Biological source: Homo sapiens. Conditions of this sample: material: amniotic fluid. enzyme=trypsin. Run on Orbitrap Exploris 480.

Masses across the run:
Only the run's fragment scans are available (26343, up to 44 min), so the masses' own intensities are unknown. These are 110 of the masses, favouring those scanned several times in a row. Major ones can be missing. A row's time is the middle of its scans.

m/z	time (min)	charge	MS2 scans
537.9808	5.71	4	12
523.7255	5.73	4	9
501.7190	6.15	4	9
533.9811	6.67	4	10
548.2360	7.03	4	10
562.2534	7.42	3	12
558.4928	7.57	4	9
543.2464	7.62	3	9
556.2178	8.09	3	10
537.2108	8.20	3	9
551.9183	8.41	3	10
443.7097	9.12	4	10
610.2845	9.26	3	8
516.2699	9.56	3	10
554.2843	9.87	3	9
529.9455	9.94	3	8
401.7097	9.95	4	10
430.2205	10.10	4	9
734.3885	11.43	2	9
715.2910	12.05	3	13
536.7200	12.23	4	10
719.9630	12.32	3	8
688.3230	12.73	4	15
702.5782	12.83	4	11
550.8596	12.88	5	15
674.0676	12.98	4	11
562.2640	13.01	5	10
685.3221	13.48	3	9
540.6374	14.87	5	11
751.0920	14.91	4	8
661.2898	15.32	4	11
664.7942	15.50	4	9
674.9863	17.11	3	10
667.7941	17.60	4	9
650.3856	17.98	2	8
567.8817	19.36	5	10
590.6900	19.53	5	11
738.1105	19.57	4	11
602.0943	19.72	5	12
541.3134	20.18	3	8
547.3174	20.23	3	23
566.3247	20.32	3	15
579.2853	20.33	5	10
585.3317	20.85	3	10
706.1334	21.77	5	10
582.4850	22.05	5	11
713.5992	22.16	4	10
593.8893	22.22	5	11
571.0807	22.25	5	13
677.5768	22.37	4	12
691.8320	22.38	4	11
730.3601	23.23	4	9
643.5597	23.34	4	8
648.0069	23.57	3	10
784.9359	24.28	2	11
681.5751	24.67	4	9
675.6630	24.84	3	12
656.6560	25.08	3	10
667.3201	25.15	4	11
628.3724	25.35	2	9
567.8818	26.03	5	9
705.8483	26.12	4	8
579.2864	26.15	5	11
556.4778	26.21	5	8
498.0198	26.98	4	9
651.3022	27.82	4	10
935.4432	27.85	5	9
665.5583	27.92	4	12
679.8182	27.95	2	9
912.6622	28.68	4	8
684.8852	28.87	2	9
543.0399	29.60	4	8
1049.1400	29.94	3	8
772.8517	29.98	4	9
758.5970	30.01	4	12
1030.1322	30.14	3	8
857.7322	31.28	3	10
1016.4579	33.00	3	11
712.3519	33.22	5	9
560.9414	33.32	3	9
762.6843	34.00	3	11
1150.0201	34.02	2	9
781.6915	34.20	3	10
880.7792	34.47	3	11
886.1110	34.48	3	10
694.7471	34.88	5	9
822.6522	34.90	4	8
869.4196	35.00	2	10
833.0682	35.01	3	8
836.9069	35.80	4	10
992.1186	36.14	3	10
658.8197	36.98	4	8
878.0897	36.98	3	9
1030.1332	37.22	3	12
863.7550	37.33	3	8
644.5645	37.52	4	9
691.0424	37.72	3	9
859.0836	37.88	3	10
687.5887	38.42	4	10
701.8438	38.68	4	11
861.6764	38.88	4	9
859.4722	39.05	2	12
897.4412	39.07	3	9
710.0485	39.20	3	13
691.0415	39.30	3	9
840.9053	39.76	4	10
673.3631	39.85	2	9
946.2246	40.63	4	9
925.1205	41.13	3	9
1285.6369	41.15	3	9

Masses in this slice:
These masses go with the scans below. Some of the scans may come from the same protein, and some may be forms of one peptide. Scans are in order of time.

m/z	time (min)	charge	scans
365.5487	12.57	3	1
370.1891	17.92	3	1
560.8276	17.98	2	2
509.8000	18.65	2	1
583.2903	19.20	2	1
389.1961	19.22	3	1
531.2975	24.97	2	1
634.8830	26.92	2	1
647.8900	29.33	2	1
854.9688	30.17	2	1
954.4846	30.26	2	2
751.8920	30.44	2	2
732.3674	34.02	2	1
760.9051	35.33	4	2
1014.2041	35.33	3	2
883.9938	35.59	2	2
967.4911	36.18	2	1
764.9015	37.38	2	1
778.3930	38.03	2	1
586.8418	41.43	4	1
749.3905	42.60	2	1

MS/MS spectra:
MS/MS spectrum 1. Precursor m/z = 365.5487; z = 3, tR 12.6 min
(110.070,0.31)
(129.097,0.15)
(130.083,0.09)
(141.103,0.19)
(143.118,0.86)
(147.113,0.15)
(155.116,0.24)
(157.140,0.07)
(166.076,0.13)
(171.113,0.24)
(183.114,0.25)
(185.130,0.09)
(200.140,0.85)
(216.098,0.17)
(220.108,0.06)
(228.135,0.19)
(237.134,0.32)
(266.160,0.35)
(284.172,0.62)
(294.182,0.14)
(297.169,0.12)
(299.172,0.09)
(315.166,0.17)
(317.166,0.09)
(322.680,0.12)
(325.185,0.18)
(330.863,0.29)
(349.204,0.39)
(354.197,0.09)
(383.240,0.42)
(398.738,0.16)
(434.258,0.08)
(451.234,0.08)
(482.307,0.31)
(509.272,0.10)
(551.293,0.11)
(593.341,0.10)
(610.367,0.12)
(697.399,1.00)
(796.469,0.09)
Match: NLAVSQVVHK
Confidence: 99%
Protein: Alpha-1-antichymotrypsin (SERPINA3, P01011)
Annotation: 110.070 = immonium H, 143.118 = internal AV-CO, 147.113 = y1, 171.113 = internal AV, 185.130 = internal LA, 200.140 = a2, 216.098 = internal SQ, 228.135 = b2, 237.134 = internal VH, 266.160 = y2-H2O, 284.172 = y2, 299.172 = b3, 315.166 = internal VSQ, 349.204 = y6^2, 383.240 = y3, 398.738 = y7^2, 434.258 = y8^2, 482.307 = y4, 593.341 = y5-NH3, 610.367 = y5, 697.399 = y6, 796.469 = y7

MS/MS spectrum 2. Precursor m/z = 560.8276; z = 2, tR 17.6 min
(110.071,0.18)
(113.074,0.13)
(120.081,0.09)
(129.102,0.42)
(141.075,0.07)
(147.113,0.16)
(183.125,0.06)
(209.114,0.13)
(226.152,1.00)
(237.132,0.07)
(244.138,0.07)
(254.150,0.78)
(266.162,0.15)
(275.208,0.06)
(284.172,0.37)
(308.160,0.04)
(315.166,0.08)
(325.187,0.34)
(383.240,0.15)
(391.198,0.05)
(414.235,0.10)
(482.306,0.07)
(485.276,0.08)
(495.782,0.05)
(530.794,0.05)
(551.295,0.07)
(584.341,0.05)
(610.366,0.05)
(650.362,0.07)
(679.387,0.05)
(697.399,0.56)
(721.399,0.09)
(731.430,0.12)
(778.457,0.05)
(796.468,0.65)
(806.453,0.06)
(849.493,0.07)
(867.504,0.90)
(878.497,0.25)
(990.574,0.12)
Against scan 1, the neutral mass is about 26.02 Da heavier. The peaks in common include that scan's y1, y2, y3, y4, y5, y6 and y7. Moved by the same mass: that scan's b2 to 254.150, b3 to 325.187.
Match: (+26.02)-NLAVSQVVHK
Confidence: 85%
Competing matches: something else (15%)
Protein: Alpha-1-antichymotrypsin (SERPINA3, P01011)
Annotation: 110.071 = immonium H, 129.102 = y1-H2O, 147.113 = y1, 226.152 = a2, 237.132 = internal VH, 254.150 = b2, 266.162 = y2-H2O, 284.172 = y2, 308.160 = b3-NH3, 315.166 = internal VSQ, 325.187 = b3, 383.240 = y3, 414.235 = internal VSQV, 482.306 = y4, 610.366 = y5, 679.387 = y6-H2O, 697.399 = y6, 778.457 = y7-H2O, 796.468 = y7, 849.493 = y8-H2O, 867.504 = y8

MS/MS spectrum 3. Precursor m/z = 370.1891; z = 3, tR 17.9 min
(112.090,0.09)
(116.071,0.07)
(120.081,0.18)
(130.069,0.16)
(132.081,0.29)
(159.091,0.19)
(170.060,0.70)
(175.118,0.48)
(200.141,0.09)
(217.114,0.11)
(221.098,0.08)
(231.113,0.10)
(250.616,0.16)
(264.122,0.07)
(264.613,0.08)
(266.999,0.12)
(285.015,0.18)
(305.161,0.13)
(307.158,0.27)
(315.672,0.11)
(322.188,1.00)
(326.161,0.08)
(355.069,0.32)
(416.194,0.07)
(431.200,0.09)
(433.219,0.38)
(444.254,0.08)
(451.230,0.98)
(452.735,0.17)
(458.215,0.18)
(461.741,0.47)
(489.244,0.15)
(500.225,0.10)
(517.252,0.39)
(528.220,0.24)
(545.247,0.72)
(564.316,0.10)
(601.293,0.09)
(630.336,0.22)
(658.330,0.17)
Match: WRDSLEFR
Confidence: 99%
Protein: Alpha-1-antichymotrypsin (SERPINA3, P01011)
Annotation: 120.081 = immonium F, 159.091 = immonium W, 175.118 = y1, 217.114 = y3-H2O^2, 221.098 = b3-NH3^2, 264.122 = b4-H2O^2, 264.613 = b4-NH3^2, 305.161 = y2-NH3, 322.188 = y2, 326.161 = b2-NH3, 433.219 = y3-H2O, 451.230 = y3, 452.735 = y7-H2O^2, 458.215 = b3, 461.741 = y7^2, 517.252 = a4, 528.220 = b4-NH3, 545.247 = b4, 564.316 = y4, 630.336 = a5, 658.330 = b5

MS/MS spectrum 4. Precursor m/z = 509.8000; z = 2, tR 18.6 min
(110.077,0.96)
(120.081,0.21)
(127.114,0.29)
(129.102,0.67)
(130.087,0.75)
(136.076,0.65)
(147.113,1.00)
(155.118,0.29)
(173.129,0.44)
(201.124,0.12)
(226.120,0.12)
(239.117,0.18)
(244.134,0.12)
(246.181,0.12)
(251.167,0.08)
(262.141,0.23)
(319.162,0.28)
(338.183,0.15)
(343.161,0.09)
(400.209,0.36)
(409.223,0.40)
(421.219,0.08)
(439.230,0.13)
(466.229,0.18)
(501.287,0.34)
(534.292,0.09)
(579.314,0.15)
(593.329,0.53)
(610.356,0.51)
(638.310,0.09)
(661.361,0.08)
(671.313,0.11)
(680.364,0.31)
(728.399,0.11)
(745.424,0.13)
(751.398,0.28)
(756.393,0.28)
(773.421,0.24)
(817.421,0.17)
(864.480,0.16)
Match: (+26.02)-KLINDYVK
Confidence: 90%
Protein: Alpha-1-antichymotrypsin (SERPINA3, P01011)
Annotation: 129.102 = y1-H2O, 130.087 = y1-NH3, 136.076 = immonium Y, 147.113 = y1, 155.118 = b1, 246.181 = y2, 343.161 = internal IND, 501.287 = parent-NH3^2, 593.329 = b5-NH3, 610.356 = b5, 638.310 = y5, 745.424 = a6, 751.398 = y6, 756.393 = b6-NH3, 773.421 = b6, 864.480 = y7

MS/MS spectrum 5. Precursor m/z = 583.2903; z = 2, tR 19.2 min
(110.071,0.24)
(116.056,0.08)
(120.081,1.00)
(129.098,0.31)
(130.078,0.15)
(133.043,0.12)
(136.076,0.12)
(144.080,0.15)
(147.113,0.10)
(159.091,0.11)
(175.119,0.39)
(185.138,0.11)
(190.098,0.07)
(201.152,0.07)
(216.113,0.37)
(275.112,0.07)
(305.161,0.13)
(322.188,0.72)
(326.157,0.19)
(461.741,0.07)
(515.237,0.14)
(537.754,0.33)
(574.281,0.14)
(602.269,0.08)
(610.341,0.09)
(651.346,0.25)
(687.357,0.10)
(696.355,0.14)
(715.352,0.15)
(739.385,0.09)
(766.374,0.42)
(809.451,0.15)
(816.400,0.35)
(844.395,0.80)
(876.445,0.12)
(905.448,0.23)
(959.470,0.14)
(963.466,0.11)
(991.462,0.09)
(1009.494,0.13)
Relative to scan 3, the neutral mass is about 57.02 Da heavier. Shared peaks include scan 3's y1, y2 and y7^2. Shifted by that mass: that scan's b3 to 515.237, b4 to 602.269, b5 to 715.352.
Match: (+57.02)-WRDSLEFR
Confidence: 90%
Protein: Alpha-1-antichymotrypsin (SERPINA3, P01011)
Annotation: 120.081 = immonium F, 159.091 = immonium W, 175.119 = y1, 216.113 = a1, 305.161 = y2-NH3, 322.188 = y2, 461.741 = y7^2, 515.237 = b3, 574.281 = parent-H2O^2, 602.269 = b4, 651.346 = y5, 687.357 = a5, 715.352 = b5, 766.374 = y6, 816.400 = a6, 844.395 = b6, 905.448 = y7-NH3, 963.466 = a7, 991.462 = b7

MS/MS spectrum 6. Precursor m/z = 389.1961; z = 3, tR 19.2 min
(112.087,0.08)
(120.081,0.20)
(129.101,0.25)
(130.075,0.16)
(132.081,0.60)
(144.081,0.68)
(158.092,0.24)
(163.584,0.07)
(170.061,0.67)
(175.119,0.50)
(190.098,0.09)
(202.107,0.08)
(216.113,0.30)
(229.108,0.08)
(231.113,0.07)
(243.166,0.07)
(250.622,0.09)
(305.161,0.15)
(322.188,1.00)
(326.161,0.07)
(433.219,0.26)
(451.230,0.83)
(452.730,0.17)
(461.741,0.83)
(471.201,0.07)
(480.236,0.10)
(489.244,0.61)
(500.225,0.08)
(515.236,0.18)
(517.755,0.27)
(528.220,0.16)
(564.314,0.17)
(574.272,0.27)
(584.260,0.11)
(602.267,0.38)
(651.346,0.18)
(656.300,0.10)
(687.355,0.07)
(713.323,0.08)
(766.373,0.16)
Same neutral mass as scan 5, in a different charge state and at about the same time. Shared peaks include scan 5's b3, b4, y1, y2, y5, y6 and y7^2.
Match: (+57.02)-WRDSLEFR
Confidence: 90%
Protein: Alpha-1-antichymotrypsin (SERPINA3, P01011)
Annotation: 112.087 = immonium R-NH3, 120.081 = immonium F, 158.092 = y1-NH3, 175.119 = y1, 216.113 = a1, 305.161 = y2-NH3, 322.188 = y2, 433.219 = y3-H2O, 451.230 = y3, 461.741 = y7^2, 515.236 = b3, 564.314 = y4, 574.272 = a4, 584.260 = b4-H2O, 602.267 = b4, 651.346 = y5, 766.373 = y6

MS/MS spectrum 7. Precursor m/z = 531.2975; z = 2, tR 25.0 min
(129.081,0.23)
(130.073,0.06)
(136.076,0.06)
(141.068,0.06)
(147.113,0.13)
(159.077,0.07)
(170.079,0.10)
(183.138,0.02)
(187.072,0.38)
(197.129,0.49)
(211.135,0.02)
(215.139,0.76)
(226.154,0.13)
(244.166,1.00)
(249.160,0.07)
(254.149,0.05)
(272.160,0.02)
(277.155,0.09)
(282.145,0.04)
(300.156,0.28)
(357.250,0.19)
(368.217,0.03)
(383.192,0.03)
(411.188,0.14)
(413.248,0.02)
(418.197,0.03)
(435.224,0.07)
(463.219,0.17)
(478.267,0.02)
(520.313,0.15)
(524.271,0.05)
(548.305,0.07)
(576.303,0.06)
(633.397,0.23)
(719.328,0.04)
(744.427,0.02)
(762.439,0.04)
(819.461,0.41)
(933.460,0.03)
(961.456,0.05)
Match: EIGELYLPK
Confidence: 99%
Protein: Alpha-1-antichymotrypsin (SERPINA3, P01011)
Annotation: 136.076 = immonium Y, 147.113 = y1, 159.077 = internal GE-CO, 187.072 = internal GE, 215.139 = a2, 226.154 = y2-H2O, 244.166 = y2, 249.160 = internal LY-CO, 272.160 = a3, 277.155 = internal LY, 282.145 = b3-H2O, 300.156 = b3, 357.250 = y3, 411.188 = b4-H2O, 463.219 = internal GELY, 520.313 = y4, 524.271 = b5-H2O, 633.397 = y5, 744.427 = y6-H2O, 762.439 = y6, 819.461 = y7

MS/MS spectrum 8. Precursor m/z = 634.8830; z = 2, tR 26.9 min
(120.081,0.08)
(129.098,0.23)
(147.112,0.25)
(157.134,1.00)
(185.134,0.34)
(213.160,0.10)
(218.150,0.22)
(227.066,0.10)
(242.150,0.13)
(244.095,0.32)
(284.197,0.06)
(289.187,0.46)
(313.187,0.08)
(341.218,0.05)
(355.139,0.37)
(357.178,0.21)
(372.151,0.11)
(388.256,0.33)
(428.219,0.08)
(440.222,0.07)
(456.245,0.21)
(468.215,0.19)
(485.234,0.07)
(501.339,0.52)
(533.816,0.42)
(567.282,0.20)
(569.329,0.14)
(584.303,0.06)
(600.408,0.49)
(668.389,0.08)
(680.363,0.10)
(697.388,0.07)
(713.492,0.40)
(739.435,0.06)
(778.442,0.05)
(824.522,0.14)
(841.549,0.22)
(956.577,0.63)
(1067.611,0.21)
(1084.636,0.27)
Match: ALQDQLVLVAAK
Confidence: 99%
Protein: Angiotensinogen (AGT, P01019)
Annotation: 147.112 = y1, 157.134 = a2, 213.160 = internal LV, 218.150 = y2, 242.150 = internal LQ, 284.197 = internal LVA, 289.187 = y3, 313.187 = b3, 341.218 = internal QLV, 357.178 = internal LQD, 372.151 = internal QDQ, 388.256 = y4, 456.245 = internal DQLV, 485.234 = internal LQDQ, 501.339 = y5, 533.816 = y10-H2O^2, 600.408 = y6, 713.492 = y7, 824.522 = y8-NH3, 841.549 = y8, 956.577 = y9, 1067.611 = y10-NH3, 1084.636 = y10

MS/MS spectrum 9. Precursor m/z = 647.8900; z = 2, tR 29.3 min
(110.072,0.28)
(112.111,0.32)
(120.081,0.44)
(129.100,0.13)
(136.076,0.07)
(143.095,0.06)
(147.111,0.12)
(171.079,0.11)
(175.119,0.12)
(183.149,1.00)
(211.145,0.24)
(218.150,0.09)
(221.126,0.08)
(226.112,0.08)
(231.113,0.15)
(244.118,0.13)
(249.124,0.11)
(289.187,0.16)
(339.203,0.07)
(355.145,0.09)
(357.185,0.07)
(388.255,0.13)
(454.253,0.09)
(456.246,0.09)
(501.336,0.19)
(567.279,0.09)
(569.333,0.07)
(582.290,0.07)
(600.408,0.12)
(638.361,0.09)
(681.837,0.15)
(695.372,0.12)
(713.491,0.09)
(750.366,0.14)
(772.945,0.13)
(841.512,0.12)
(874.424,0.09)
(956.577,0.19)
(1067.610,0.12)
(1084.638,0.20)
Compared with scan 8, the neutral mass is about 26.01 Da heavier. The peaks in common include that scan's y2, y3, y4, y5, y6, y7, y9 and y10. Shifted by that mass: that scan's b3 to 339.203.
Match: (+26.02)-ALQDQLVLVAAK
Confidence: 80%
Competing matches: something else (20%)
Protein: Angiotensinogen (AGT, P01019), if the peptide is right
Annotation: 147.111 = y1, 183.149 = a2, 211.145 = b2, 218.150 = y2, 289.187 = y3, 339.203 = b3, 388.255 = y4, 456.246 = internal DQLV, 501.336 = y5, 582.290 = b5, 600.408 = y6, 695.372 = b6, 713.491 = y7, 956.577 = y9, 1067.610 = y10-NH3, 1084.638 = y10

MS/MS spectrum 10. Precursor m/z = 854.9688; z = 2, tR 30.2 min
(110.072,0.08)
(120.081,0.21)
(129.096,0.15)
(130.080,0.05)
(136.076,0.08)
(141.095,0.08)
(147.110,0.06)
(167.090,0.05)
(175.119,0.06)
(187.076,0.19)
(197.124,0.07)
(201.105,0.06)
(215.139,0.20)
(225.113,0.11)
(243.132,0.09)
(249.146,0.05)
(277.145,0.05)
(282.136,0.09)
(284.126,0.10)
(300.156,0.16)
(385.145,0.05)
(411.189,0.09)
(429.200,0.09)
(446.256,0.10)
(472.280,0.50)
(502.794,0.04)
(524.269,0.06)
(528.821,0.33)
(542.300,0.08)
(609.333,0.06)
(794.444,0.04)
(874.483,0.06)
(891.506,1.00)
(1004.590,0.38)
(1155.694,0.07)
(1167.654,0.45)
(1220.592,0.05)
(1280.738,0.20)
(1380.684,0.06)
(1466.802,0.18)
Against scan 7, the neutral mass is about 647.34 Da heavier. Shared peaks include scan 7's b3. Moved by the same mass: scan 7's y2 to 891.506 (y7 here), y3 to 1004.590 (y8 here), y4 to 1167.654 (y9 here), y5 to 1280.738 (y10 here), y7 to 1466.802 (y12 here).
Match: EIGELYLPK(+57.02)FSISR
Confidence: 75%
Competing matches: something else (25%)
Protein: Alpha-1-antichymotrypsin (SERPINA3, P01011), if the peptide is right
Annotation: 120.081 = immonium F, 136.076 = immonium Y, 175.119 = y1, 215.139 = a2, 243.132 = b2, 300.156 = b3, 411.189 = b4-H2O, 429.200 = b4, 446.256 = y7^2, 502.794 = y8^2, 524.269 = b5-H2O, 609.333 = y5, 874.483 = y7-NH3, 891.506 = y7, 1004.590 = y8, 1167.654 = y9, 1280.738 = y10, 1466.802 = y12

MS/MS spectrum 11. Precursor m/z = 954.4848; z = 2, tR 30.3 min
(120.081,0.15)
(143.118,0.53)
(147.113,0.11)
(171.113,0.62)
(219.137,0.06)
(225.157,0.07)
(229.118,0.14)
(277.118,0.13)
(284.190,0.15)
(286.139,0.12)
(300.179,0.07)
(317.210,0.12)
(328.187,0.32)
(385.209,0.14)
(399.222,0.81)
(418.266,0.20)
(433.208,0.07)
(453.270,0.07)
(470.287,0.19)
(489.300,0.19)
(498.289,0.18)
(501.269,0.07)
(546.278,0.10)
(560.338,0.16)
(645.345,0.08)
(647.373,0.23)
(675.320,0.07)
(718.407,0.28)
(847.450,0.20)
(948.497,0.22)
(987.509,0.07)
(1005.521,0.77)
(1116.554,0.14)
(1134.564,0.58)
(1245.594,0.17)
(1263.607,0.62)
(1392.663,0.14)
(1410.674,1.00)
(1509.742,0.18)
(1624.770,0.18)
Match: AVLDVFEEGTEASAATAVK
Confidence: 99%
Protein: Alpha-1-antichymotrypsin (SERPINA3, P01011)
Annotation: 120.081 = immonium F, 143.118 = a2, 147.113 = y1, 171.113 = b2, 229.118 = internal LD, 277.118 = internal FE, 328.187 = internal VLD, 399.222 = b4, 418.266 = y4, 489.300 = y5, 498.289 = b5, 560.338 = y6, 647.373 = y7, 718.407 = y8, 847.450 = y9, 948.497 = y10, 987.509 = y11-H2O, 1005.521 = y11, 1116.554 = y12-H2O, 1134.564 = y12, 1245.594 = y13-H2O, 1263.607 = y13, 1392.663 = y14-H2O, 1410.674 = y14, 1509.742 = y15, 1624.770 = y16

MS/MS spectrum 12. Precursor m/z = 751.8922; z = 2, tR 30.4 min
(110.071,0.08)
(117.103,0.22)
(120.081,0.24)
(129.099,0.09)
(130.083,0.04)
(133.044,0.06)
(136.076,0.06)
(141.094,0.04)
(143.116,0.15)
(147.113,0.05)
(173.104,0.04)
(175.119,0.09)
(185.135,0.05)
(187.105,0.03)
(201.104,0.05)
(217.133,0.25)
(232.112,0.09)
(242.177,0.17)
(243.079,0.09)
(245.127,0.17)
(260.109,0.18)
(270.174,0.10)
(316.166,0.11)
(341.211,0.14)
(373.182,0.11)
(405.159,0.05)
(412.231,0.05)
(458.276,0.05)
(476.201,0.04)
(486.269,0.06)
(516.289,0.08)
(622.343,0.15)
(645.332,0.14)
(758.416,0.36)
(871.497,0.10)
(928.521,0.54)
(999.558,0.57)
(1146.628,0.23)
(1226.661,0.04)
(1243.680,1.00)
Match: VC(+57.02)PFAGILENGAVR
Confidence: 99%
Protein: Beta-2-glycoprotein 1 (APOH, P02749)
Annotation: 120.081 = immonium F, 133.044 = immonium C(cam), 175.119 = y1, 217.133 = internal PF-CO, 232.112 = a2, 245.127 = internal PF, 260.109 = b2, 316.166 = internal PFA, 405.159 = internal C(+57.02)PF, 486.269 = internal PFAGI, 516.289 = y5, 622.343 = y12^2, 645.332 = y6, 758.416 = y7, 871.497 = y8, 928.521 = y9, 999.558 = y10, 1146.628 = y11, 1226.661 = y12-NH3, 1243.680 = y12

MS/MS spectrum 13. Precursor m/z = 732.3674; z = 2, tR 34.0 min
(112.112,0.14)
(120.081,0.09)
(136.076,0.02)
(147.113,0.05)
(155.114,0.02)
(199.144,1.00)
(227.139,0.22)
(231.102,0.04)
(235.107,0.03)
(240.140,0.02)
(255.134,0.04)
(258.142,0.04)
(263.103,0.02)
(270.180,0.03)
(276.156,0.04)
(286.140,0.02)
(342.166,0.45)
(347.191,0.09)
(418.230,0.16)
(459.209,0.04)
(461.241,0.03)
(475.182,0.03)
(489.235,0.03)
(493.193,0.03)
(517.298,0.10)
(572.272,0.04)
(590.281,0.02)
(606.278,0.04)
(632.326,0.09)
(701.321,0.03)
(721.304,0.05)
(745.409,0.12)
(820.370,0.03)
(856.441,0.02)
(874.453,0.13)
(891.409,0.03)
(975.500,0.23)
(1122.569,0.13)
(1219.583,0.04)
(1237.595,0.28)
Match: (+26.02)-SLDFTELDVAAEK
Confidence: 80%
Competing matches: something else (20%)
Protein: Angiotensinogen (AGT, P01019), if the peptide is right
Annotation: 120.081 = immonium F, 147.113 = y1, 199.144 = a2, 227.139 = b2, 235.107 = internal DF-CO, 258.142 = y2-H2O, 263.103 = internal DF, 276.156 = y2, 286.140 = internal DVA, 342.166 = b3, 347.191 = y3, 418.230 = y4, 459.209 = internal TELD, 461.241 = a4, 489.235 = b4, 493.193 = internal DFTE, 517.298 = y5, 572.272 = b5-H2O, 590.281 = b5, 632.326 = y6, 701.321 = b6-H2O, 745.409 = y7, 856.441 = y8-H2O, 874.453 = y8, 975.500 = y9, 1122.569 = y10, 1219.583 = y11-H2O, 1237.595 = y11

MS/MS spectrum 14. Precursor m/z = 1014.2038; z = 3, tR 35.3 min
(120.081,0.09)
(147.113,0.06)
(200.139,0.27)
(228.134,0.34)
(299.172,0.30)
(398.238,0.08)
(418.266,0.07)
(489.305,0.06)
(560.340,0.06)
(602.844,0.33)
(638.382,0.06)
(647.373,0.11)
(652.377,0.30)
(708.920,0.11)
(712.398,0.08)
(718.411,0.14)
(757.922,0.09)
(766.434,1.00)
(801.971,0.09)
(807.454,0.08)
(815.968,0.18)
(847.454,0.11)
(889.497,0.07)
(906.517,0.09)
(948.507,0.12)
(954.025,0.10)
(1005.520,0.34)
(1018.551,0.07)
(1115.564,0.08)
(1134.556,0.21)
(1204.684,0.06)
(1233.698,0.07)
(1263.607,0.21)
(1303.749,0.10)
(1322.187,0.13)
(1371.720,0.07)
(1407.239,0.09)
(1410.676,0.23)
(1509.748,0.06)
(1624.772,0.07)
Match: NLAVSQVVH(+57.02)KAVLDVFEEGTEASAATAVK
Confidence: 35%
Competing matches: NLAVSQVVHK(+57.02)AVLDVFEEGTEASAATAVK (35%); something else (30%)
Protein: Alpha-1-antichymotrypsin (SERPINA3, P01011), if the peptide is right
Annotation under the best match: 120.081 = immonium F, 147.113 = y1, 200.139 = a2, 228.134 = b2, 299.172 = b3, 398.238 = b4, 418.266 = y4, 489.305 = y5, 560.340 = y6, 602.844 = b11^2, 647.373 = y7, 652.377 = b12^2, 708.920 = b13^2, 712.398 = b7, 718.411 = y8, 757.922 = b14-NH3^2, 766.434 = b14^2, 807.454 = b15-NH3^2, 815.968 = b15^2, 847.454 = y9, 889.497 = b16^2, 948.507 = y10, 954.025 = b17^2, 1005.520 = y11, 1018.551 = b18^2, 1115.564 = y21^2, 1134.556 = y12, 1204.684 = b11, 1263.607 = y13, 1303.749 = b12, 1322.187 = y25^2, 1371.720 = y26^2, 1407.239 = y27^2, 1410.676 = y14, 1509.748 = y15, 1624.772 = y16

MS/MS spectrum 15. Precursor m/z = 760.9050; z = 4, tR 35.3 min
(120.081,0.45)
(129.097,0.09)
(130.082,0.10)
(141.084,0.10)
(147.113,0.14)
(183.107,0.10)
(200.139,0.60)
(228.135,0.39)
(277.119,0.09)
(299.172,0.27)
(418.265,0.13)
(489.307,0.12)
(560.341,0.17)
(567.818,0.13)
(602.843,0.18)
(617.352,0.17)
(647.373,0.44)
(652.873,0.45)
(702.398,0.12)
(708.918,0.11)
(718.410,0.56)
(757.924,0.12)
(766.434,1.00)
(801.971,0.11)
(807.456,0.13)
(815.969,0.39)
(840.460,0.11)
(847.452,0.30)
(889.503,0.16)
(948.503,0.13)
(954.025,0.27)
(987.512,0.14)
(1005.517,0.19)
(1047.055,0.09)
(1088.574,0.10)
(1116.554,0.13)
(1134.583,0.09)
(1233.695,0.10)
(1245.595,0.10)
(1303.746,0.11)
Against scan 11, this peptide measures about 1132.64 Da heavier. Recurring here: that scan's y4, y5, y6, y7, y8, y9, y10 and y11. Moved by the same mass: scan 11's b2 to 1303.746 (b12 here).
Match: NLAVSQVVH(+57.02)KAVLDVFEEGTEASAATAVK
Confidence: 50%
Competing matches: NLAVSQVVHK(+57.02)AVLDVFEEGTEASAATAVK (20%); something else (30%)
Protein: Alpha-1-antichymotrypsin (SERPINA3, P01011), if the peptide is right
Annotation under the best match: 120.081 = immonium F, 147.113 = y1, 200.139 = a2, 228.135 = b2, 277.119 = internal FE, 299.172 = b3, 418.265 = y4, 489.307 = y5, 560.341 = y6, 602.843 = b11^2, 647.373 = y7, 708.918 = b13^2, 718.410 = y8, 757.924 = b14-NH3^2, 766.434 = b14^2, 807.456 = b15-NH3^2, 815.969 = b15^2, 847.452 = y9, 889.503 = b16^2, 948.503 = y10, 954.025 = b17^2, 987.512 = y11-H2O, 1005.517 = y11, 1047.055 = b19^2, 1088.574 = b20-H2O^2, 1116.554 = y12-H2O, 1245.595 = y13-H2O, 1303.746 = b12

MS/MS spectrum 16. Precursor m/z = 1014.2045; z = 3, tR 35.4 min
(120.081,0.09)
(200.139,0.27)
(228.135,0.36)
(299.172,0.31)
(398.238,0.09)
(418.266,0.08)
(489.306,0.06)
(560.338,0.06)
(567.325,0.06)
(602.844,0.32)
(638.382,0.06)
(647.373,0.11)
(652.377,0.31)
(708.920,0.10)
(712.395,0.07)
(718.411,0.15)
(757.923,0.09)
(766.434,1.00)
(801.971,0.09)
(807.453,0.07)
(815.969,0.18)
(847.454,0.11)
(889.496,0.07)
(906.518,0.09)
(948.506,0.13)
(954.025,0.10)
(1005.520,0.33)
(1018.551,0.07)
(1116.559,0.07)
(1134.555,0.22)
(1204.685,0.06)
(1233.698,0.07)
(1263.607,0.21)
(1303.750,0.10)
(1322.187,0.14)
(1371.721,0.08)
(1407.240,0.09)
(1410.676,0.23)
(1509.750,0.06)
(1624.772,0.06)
Match: NLAVSQVVH(+57.02)KAVLDVFEEGTEASAATAVK
Confidence: 35%
Competing matches: NLAVSQVVHK(+57.02)AVLDVFEEGTEASAATAVK (35%); something else (30%)
Protein: Alpha-1-antichymotrypsin (SERPINA3, P01011), if the peptide is right
Annotation under the best match: 120.081 = immonium F, 200.139 = a2, 228.135 = b2, 299.172 = b3, 398.238 = b4, 418.266 = y4, 489.306 = y5, 560.338 = y6, 567.325 = b10^2, 602.844 = b11^2, 647.373 = y7, 652.377 = b12^2, 708.920 = b13^2, 712.395 = b7, 718.411 = y8, 757.923 = b14-NH3^2, 766.434 = b14^2, 807.453 = b15-NH3^2, 815.969 = b15^2, 847.454 = y9, 889.496 = b16^2, 948.506 = y10, 954.025 = b17^2, 1005.520 = y11, 1018.551 = b18^2, 1116.559 = y12-H2O, 1134.555 = y12, 1204.685 = b11, 1263.607 = y13, 1303.750 = b12, 1322.187 = y25^2, 1371.721 = y26^2, 1407.240 = y27^2, 1410.676 = y14, 1509.750 = y15, 1624.772 = y16

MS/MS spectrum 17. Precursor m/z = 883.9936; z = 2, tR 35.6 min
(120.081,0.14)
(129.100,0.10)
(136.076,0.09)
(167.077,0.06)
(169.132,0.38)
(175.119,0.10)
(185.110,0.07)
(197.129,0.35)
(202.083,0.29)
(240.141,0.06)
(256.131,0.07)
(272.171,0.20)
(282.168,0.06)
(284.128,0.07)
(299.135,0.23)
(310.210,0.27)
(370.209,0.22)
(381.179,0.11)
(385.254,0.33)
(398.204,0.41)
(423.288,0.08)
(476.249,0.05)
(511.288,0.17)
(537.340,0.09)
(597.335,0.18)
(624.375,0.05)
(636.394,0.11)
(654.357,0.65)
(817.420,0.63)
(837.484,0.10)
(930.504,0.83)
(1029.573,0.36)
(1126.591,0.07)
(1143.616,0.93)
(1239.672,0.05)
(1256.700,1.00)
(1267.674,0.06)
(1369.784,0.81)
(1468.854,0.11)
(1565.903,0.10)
Match: SNPVILNVLYGPDLPR
Confidence: 99%
Protein: Pregnancy-specific beta-1-glycoprotein 9 (PSG9, Q00887)
Annotation: 136.076 = immonium Y, 175.119 = y1, 197.129 = internal PV, 202.083 = b2, 272.171 = y2, 299.135 = b3, 310.210 = internal PVI, 370.209 = a4, 381.179 = b4-NH3, 385.254 = y3, 398.204 = b4, 511.288 = b5, 537.340 = internal PVILN, 597.335 = y5, 624.375 = b6, 654.357 = y6, 817.420 = y7, 837.484 = b8, 930.504 = y8, 1029.573 = y9, 1126.591 = y10-NH3, 1143.616 = y10, 1239.672 = y11-NH3, 1256.700 = y11, 1369.784 = y12, 1468.854 = y13, 1565.903 = y14

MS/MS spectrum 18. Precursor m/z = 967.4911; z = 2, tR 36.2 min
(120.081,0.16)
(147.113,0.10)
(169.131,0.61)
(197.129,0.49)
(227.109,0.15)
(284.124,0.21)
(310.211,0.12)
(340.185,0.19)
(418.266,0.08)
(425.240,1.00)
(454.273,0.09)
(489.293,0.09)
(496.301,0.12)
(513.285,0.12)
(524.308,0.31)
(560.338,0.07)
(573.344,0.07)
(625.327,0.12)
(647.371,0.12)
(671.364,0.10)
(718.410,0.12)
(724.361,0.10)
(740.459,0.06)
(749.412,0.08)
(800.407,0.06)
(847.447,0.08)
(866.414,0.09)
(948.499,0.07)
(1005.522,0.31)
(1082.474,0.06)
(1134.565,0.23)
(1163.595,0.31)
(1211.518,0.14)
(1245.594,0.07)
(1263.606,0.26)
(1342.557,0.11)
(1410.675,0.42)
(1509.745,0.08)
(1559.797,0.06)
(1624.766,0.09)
Against scan 11, this peptide measures about 26.01 Da heavier. Recurring here: that scan's y9, y10, y11, y12, y13, y14, y15 and y16. Shifted by that mass: scan 11's b2 to 197.129, b4 to 425.240, b5 to 524.308.
Match: (+26.02)-AVLDVFEEGTEASAATAVK
Confidence: 85%
Competing matches: something else (15%)
Protein: Alpha-1-antichymotrypsin (SERPINA3, P01011)
Annotation: 120.081 = immonium F, 147.113 = y1, 169.131 = a2, 197.129 = b2, 310.211 = b3, 418.266 = y4, 425.240 = b4, 524.308 = b5, 560.338 = y6, 647.371 = y7, 718.410 = y8, 847.447 = y9, 948.499 = y10, 1005.522 = y11, 1134.565 = y12, 1245.594 = y13-H2O, 1263.606 = y13, 1410.675 = y14, 1509.745 = y15, 1624.766 = y16

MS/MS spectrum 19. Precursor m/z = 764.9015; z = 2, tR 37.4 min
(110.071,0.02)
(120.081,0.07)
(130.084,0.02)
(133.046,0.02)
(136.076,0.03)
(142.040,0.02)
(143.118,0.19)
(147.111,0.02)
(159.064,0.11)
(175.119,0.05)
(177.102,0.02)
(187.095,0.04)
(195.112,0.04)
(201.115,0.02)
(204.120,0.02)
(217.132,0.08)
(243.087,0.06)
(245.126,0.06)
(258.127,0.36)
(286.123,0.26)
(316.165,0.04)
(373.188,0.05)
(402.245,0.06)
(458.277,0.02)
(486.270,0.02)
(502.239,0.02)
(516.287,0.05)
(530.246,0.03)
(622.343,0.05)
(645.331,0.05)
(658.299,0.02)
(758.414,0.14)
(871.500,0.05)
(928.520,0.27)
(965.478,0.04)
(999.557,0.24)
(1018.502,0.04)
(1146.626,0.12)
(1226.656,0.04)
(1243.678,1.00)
Against scan 12, this peptide measures about 26.02 Da heavier. Shared peaks include that scan's y6, y7, y8, y9, y10, y11, y12 and y12^2. Moved by the same mass: that scan's b2 to 286.123.
Match: (+26.02)-VC(+57.02)PFAGILENGAVR
Confidence: 85%
Competing matches: something else (15%)
Protein: Beta-2-glycoprotein 1 (APOH, P02749)
Annotation: 120.081 = immonium F, 175.119 = y1, 217.132 = internal PF-CO, 245.126 = internal PF, 258.127 = a2, 286.123 = b2, 316.165 = internal PFA, 373.188 = internal PFAG, 402.245 = y4, 486.270 = internal PFAGI, 516.287 = y5, 530.246 = b4, 622.343 = y12^2, 645.331 = y6, 658.299 = b6, 758.414 = y7, 871.500 = y8, 928.520 = y9, 999.557 = y10, 1146.626 = y11, 1226.656 = y12-NH3, 1243.678 = y12

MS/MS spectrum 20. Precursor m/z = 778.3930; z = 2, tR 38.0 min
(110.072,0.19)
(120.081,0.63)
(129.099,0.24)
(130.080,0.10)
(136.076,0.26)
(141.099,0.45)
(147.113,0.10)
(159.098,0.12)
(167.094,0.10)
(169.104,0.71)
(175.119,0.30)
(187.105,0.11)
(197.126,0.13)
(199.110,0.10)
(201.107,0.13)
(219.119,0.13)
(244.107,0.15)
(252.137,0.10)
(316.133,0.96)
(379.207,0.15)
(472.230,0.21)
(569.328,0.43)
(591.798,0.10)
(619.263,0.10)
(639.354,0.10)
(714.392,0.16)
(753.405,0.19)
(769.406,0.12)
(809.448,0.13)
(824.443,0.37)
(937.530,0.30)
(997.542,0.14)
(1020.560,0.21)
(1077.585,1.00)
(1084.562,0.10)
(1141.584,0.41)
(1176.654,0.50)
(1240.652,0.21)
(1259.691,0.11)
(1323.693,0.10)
Match: (+42.01)-AAMVGM(+15.99)LANFLGFR
Confidence: 80%
Competing matches: something else (20%)
Protein: Angiotensinogen (AGT, P01019), if the peptide is right
Annotation: 120.081 = immonium F, 175.119 = y1, 316.133 = b3, 379.207 = y3, 619.263 = b6, 753.405 = y6, 824.443 = y7, 937.530 = y8, 1020.560 = y9-CH4SO, 1077.585 = y10-CH4SO, 1084.562 = y9, 1141.584 = y10, 1176.654 = y11-CH4SO, 1240.652 = y11

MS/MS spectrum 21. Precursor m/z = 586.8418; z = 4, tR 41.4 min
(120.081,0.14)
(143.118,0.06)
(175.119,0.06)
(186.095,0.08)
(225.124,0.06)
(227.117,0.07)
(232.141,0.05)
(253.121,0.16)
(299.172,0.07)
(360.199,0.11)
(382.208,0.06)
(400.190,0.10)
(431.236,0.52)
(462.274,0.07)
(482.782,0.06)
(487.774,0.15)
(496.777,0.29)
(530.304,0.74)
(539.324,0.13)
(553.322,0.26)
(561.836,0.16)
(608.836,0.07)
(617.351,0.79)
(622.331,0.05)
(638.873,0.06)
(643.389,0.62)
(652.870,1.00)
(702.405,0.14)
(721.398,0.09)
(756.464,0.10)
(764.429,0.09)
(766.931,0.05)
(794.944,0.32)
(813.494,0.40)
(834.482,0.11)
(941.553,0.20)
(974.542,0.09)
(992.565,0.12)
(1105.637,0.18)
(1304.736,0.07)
Match: LDAHK(+57.02)VLSALQAVQGLLVAQGR
Confidence: 30%
Competing matches: LDAH(+57.02)KVLSALQAVQGLLVAQGR (30%); (+57.02)-LDAHKVLSALQAVQGLLVAQGR (10%); LD(+57.02)AHKVLSALQAVQGLLVAQGR (5%); something else (25%)
Protein: Angiotensinogen (AGT, P01019), if the peptide is right
Annotation under the best match: 175.119 = y1, 232.141 = y2, 299.172 = internal QAV, 360.199 = y3, 431.236 = y4, 487.774 = b9-H2O^2, 496.777 = b9^2, 530.304 = y5, 553.322 = b10^2, 608.836 = b11-NH3^2, 617.351 = b11^2, 622.331 = b5, 643.389 = y6, 652.870 = b12^2, 702.405 = b13^2, 721.398 = b6, 794.944 = b15^2, 813.494 = y8, 834.482 = b7, 941.553 = y9, 974.542 = b9-H2O, 1105.637 = b10, 1304.736 = b12

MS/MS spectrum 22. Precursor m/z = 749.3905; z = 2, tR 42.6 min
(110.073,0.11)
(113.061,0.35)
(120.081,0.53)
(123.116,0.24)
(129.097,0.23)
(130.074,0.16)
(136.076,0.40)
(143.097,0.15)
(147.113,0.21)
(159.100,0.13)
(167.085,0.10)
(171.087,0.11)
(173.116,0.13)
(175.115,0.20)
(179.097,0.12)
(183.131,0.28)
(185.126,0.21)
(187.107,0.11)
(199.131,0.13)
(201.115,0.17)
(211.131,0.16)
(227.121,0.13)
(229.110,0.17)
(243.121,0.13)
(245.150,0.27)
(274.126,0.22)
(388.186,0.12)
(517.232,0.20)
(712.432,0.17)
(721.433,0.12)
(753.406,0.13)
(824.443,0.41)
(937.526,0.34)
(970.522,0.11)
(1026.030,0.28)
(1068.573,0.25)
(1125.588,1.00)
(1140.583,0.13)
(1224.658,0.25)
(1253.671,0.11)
Match: AAMVGMLANFLGFR
Confidence: 90%
Protein: Angiotensinogen (AGT, P01019)
Annotation: 120.081 = immonium F, 753.406 = y6, 824.443 = y7, 937.526 = y8, 1068.573 = y9, 1125.588 = y10, 1224.658 = y11

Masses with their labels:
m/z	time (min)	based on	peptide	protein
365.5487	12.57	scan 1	NLAVSQVVHK	SERPINA3
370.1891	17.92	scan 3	WRDSLEFR	SERPINA3
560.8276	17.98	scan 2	(+26.02)-NLAVSQVVHK	SERPINA3
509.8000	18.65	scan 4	(+26.02)-KLINDYVK	SERPINA3
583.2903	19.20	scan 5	(+57.02)-WRDSLEFR	SERPINA3
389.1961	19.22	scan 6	(+57.02)-WRDSLEFR	SERPINA3
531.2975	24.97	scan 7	EIGELYLPK	SERPINA3
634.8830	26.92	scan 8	ALQDQLVLVAAK	AGT
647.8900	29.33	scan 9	(+26.02)-ALQDQLVLVAAK (uncertain)	AGT, if the peptide is right
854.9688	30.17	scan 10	EIGELYLPK(+57.02)FSISR (uncertain)	SERPINA3, if the peptide is right
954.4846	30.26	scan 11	AVLDVFEEGTEASAATAVK	SERPINA3
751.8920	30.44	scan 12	VC(+57.02)PFAGILENGAVR	APOH
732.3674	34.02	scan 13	(+26.02)-SLDFTELDVAAEK (uncertain)	AGT, if the peptide is right
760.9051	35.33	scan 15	NLAVSQVVH(+57.02)KAVLDVFEEGTEASAATAVK (uncertain)	SERPINA3, if the peptide is right
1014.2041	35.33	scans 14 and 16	NLAVSQVVH(+57.02)KAVLDVFEEGTEASAATAVK (only a guess)	SERPINA3, if the peptide is right
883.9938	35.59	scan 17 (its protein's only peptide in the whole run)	SNPVILNVLYGPDLPR	PSG9 (rests on one peptide)
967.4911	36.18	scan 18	(+26.02)-AVLDVFEEGTEASAATAVK	SERPINA3
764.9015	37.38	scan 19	(+26.02)-VC(+57.02)PFAGILENGAVR	APOH
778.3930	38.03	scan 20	(+42.01)-AAMVGM(+15.99)LANFLGFR (uncertain)	AGT, if the peptide is right
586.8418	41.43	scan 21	LDAHK(+57.02)VLSALQAVQGLLVAQGR (only a guess)	AGT, if the peptide is right
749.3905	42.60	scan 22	AAMVGMLANFLGFR	AGT

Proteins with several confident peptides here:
- Scans 1, 2, 3, 4, 5, 6, 7, 11 and 18: 5 peptides of Alpha-1-antichymotrypsin (SERPINA3, P01011). These scans cover residues 178-185, 299-315 and 351-379 of its 423 residues. Scans 10, 14, 15 and 16 may belong here too.
- Scans 8 and 22: 2 peptides of Angiotensinogen (AGT, P01019). These scans cover residues 74-85 and 94-107 of its 476 residues. Scans 9, 13, 20 and 21 may belong here too.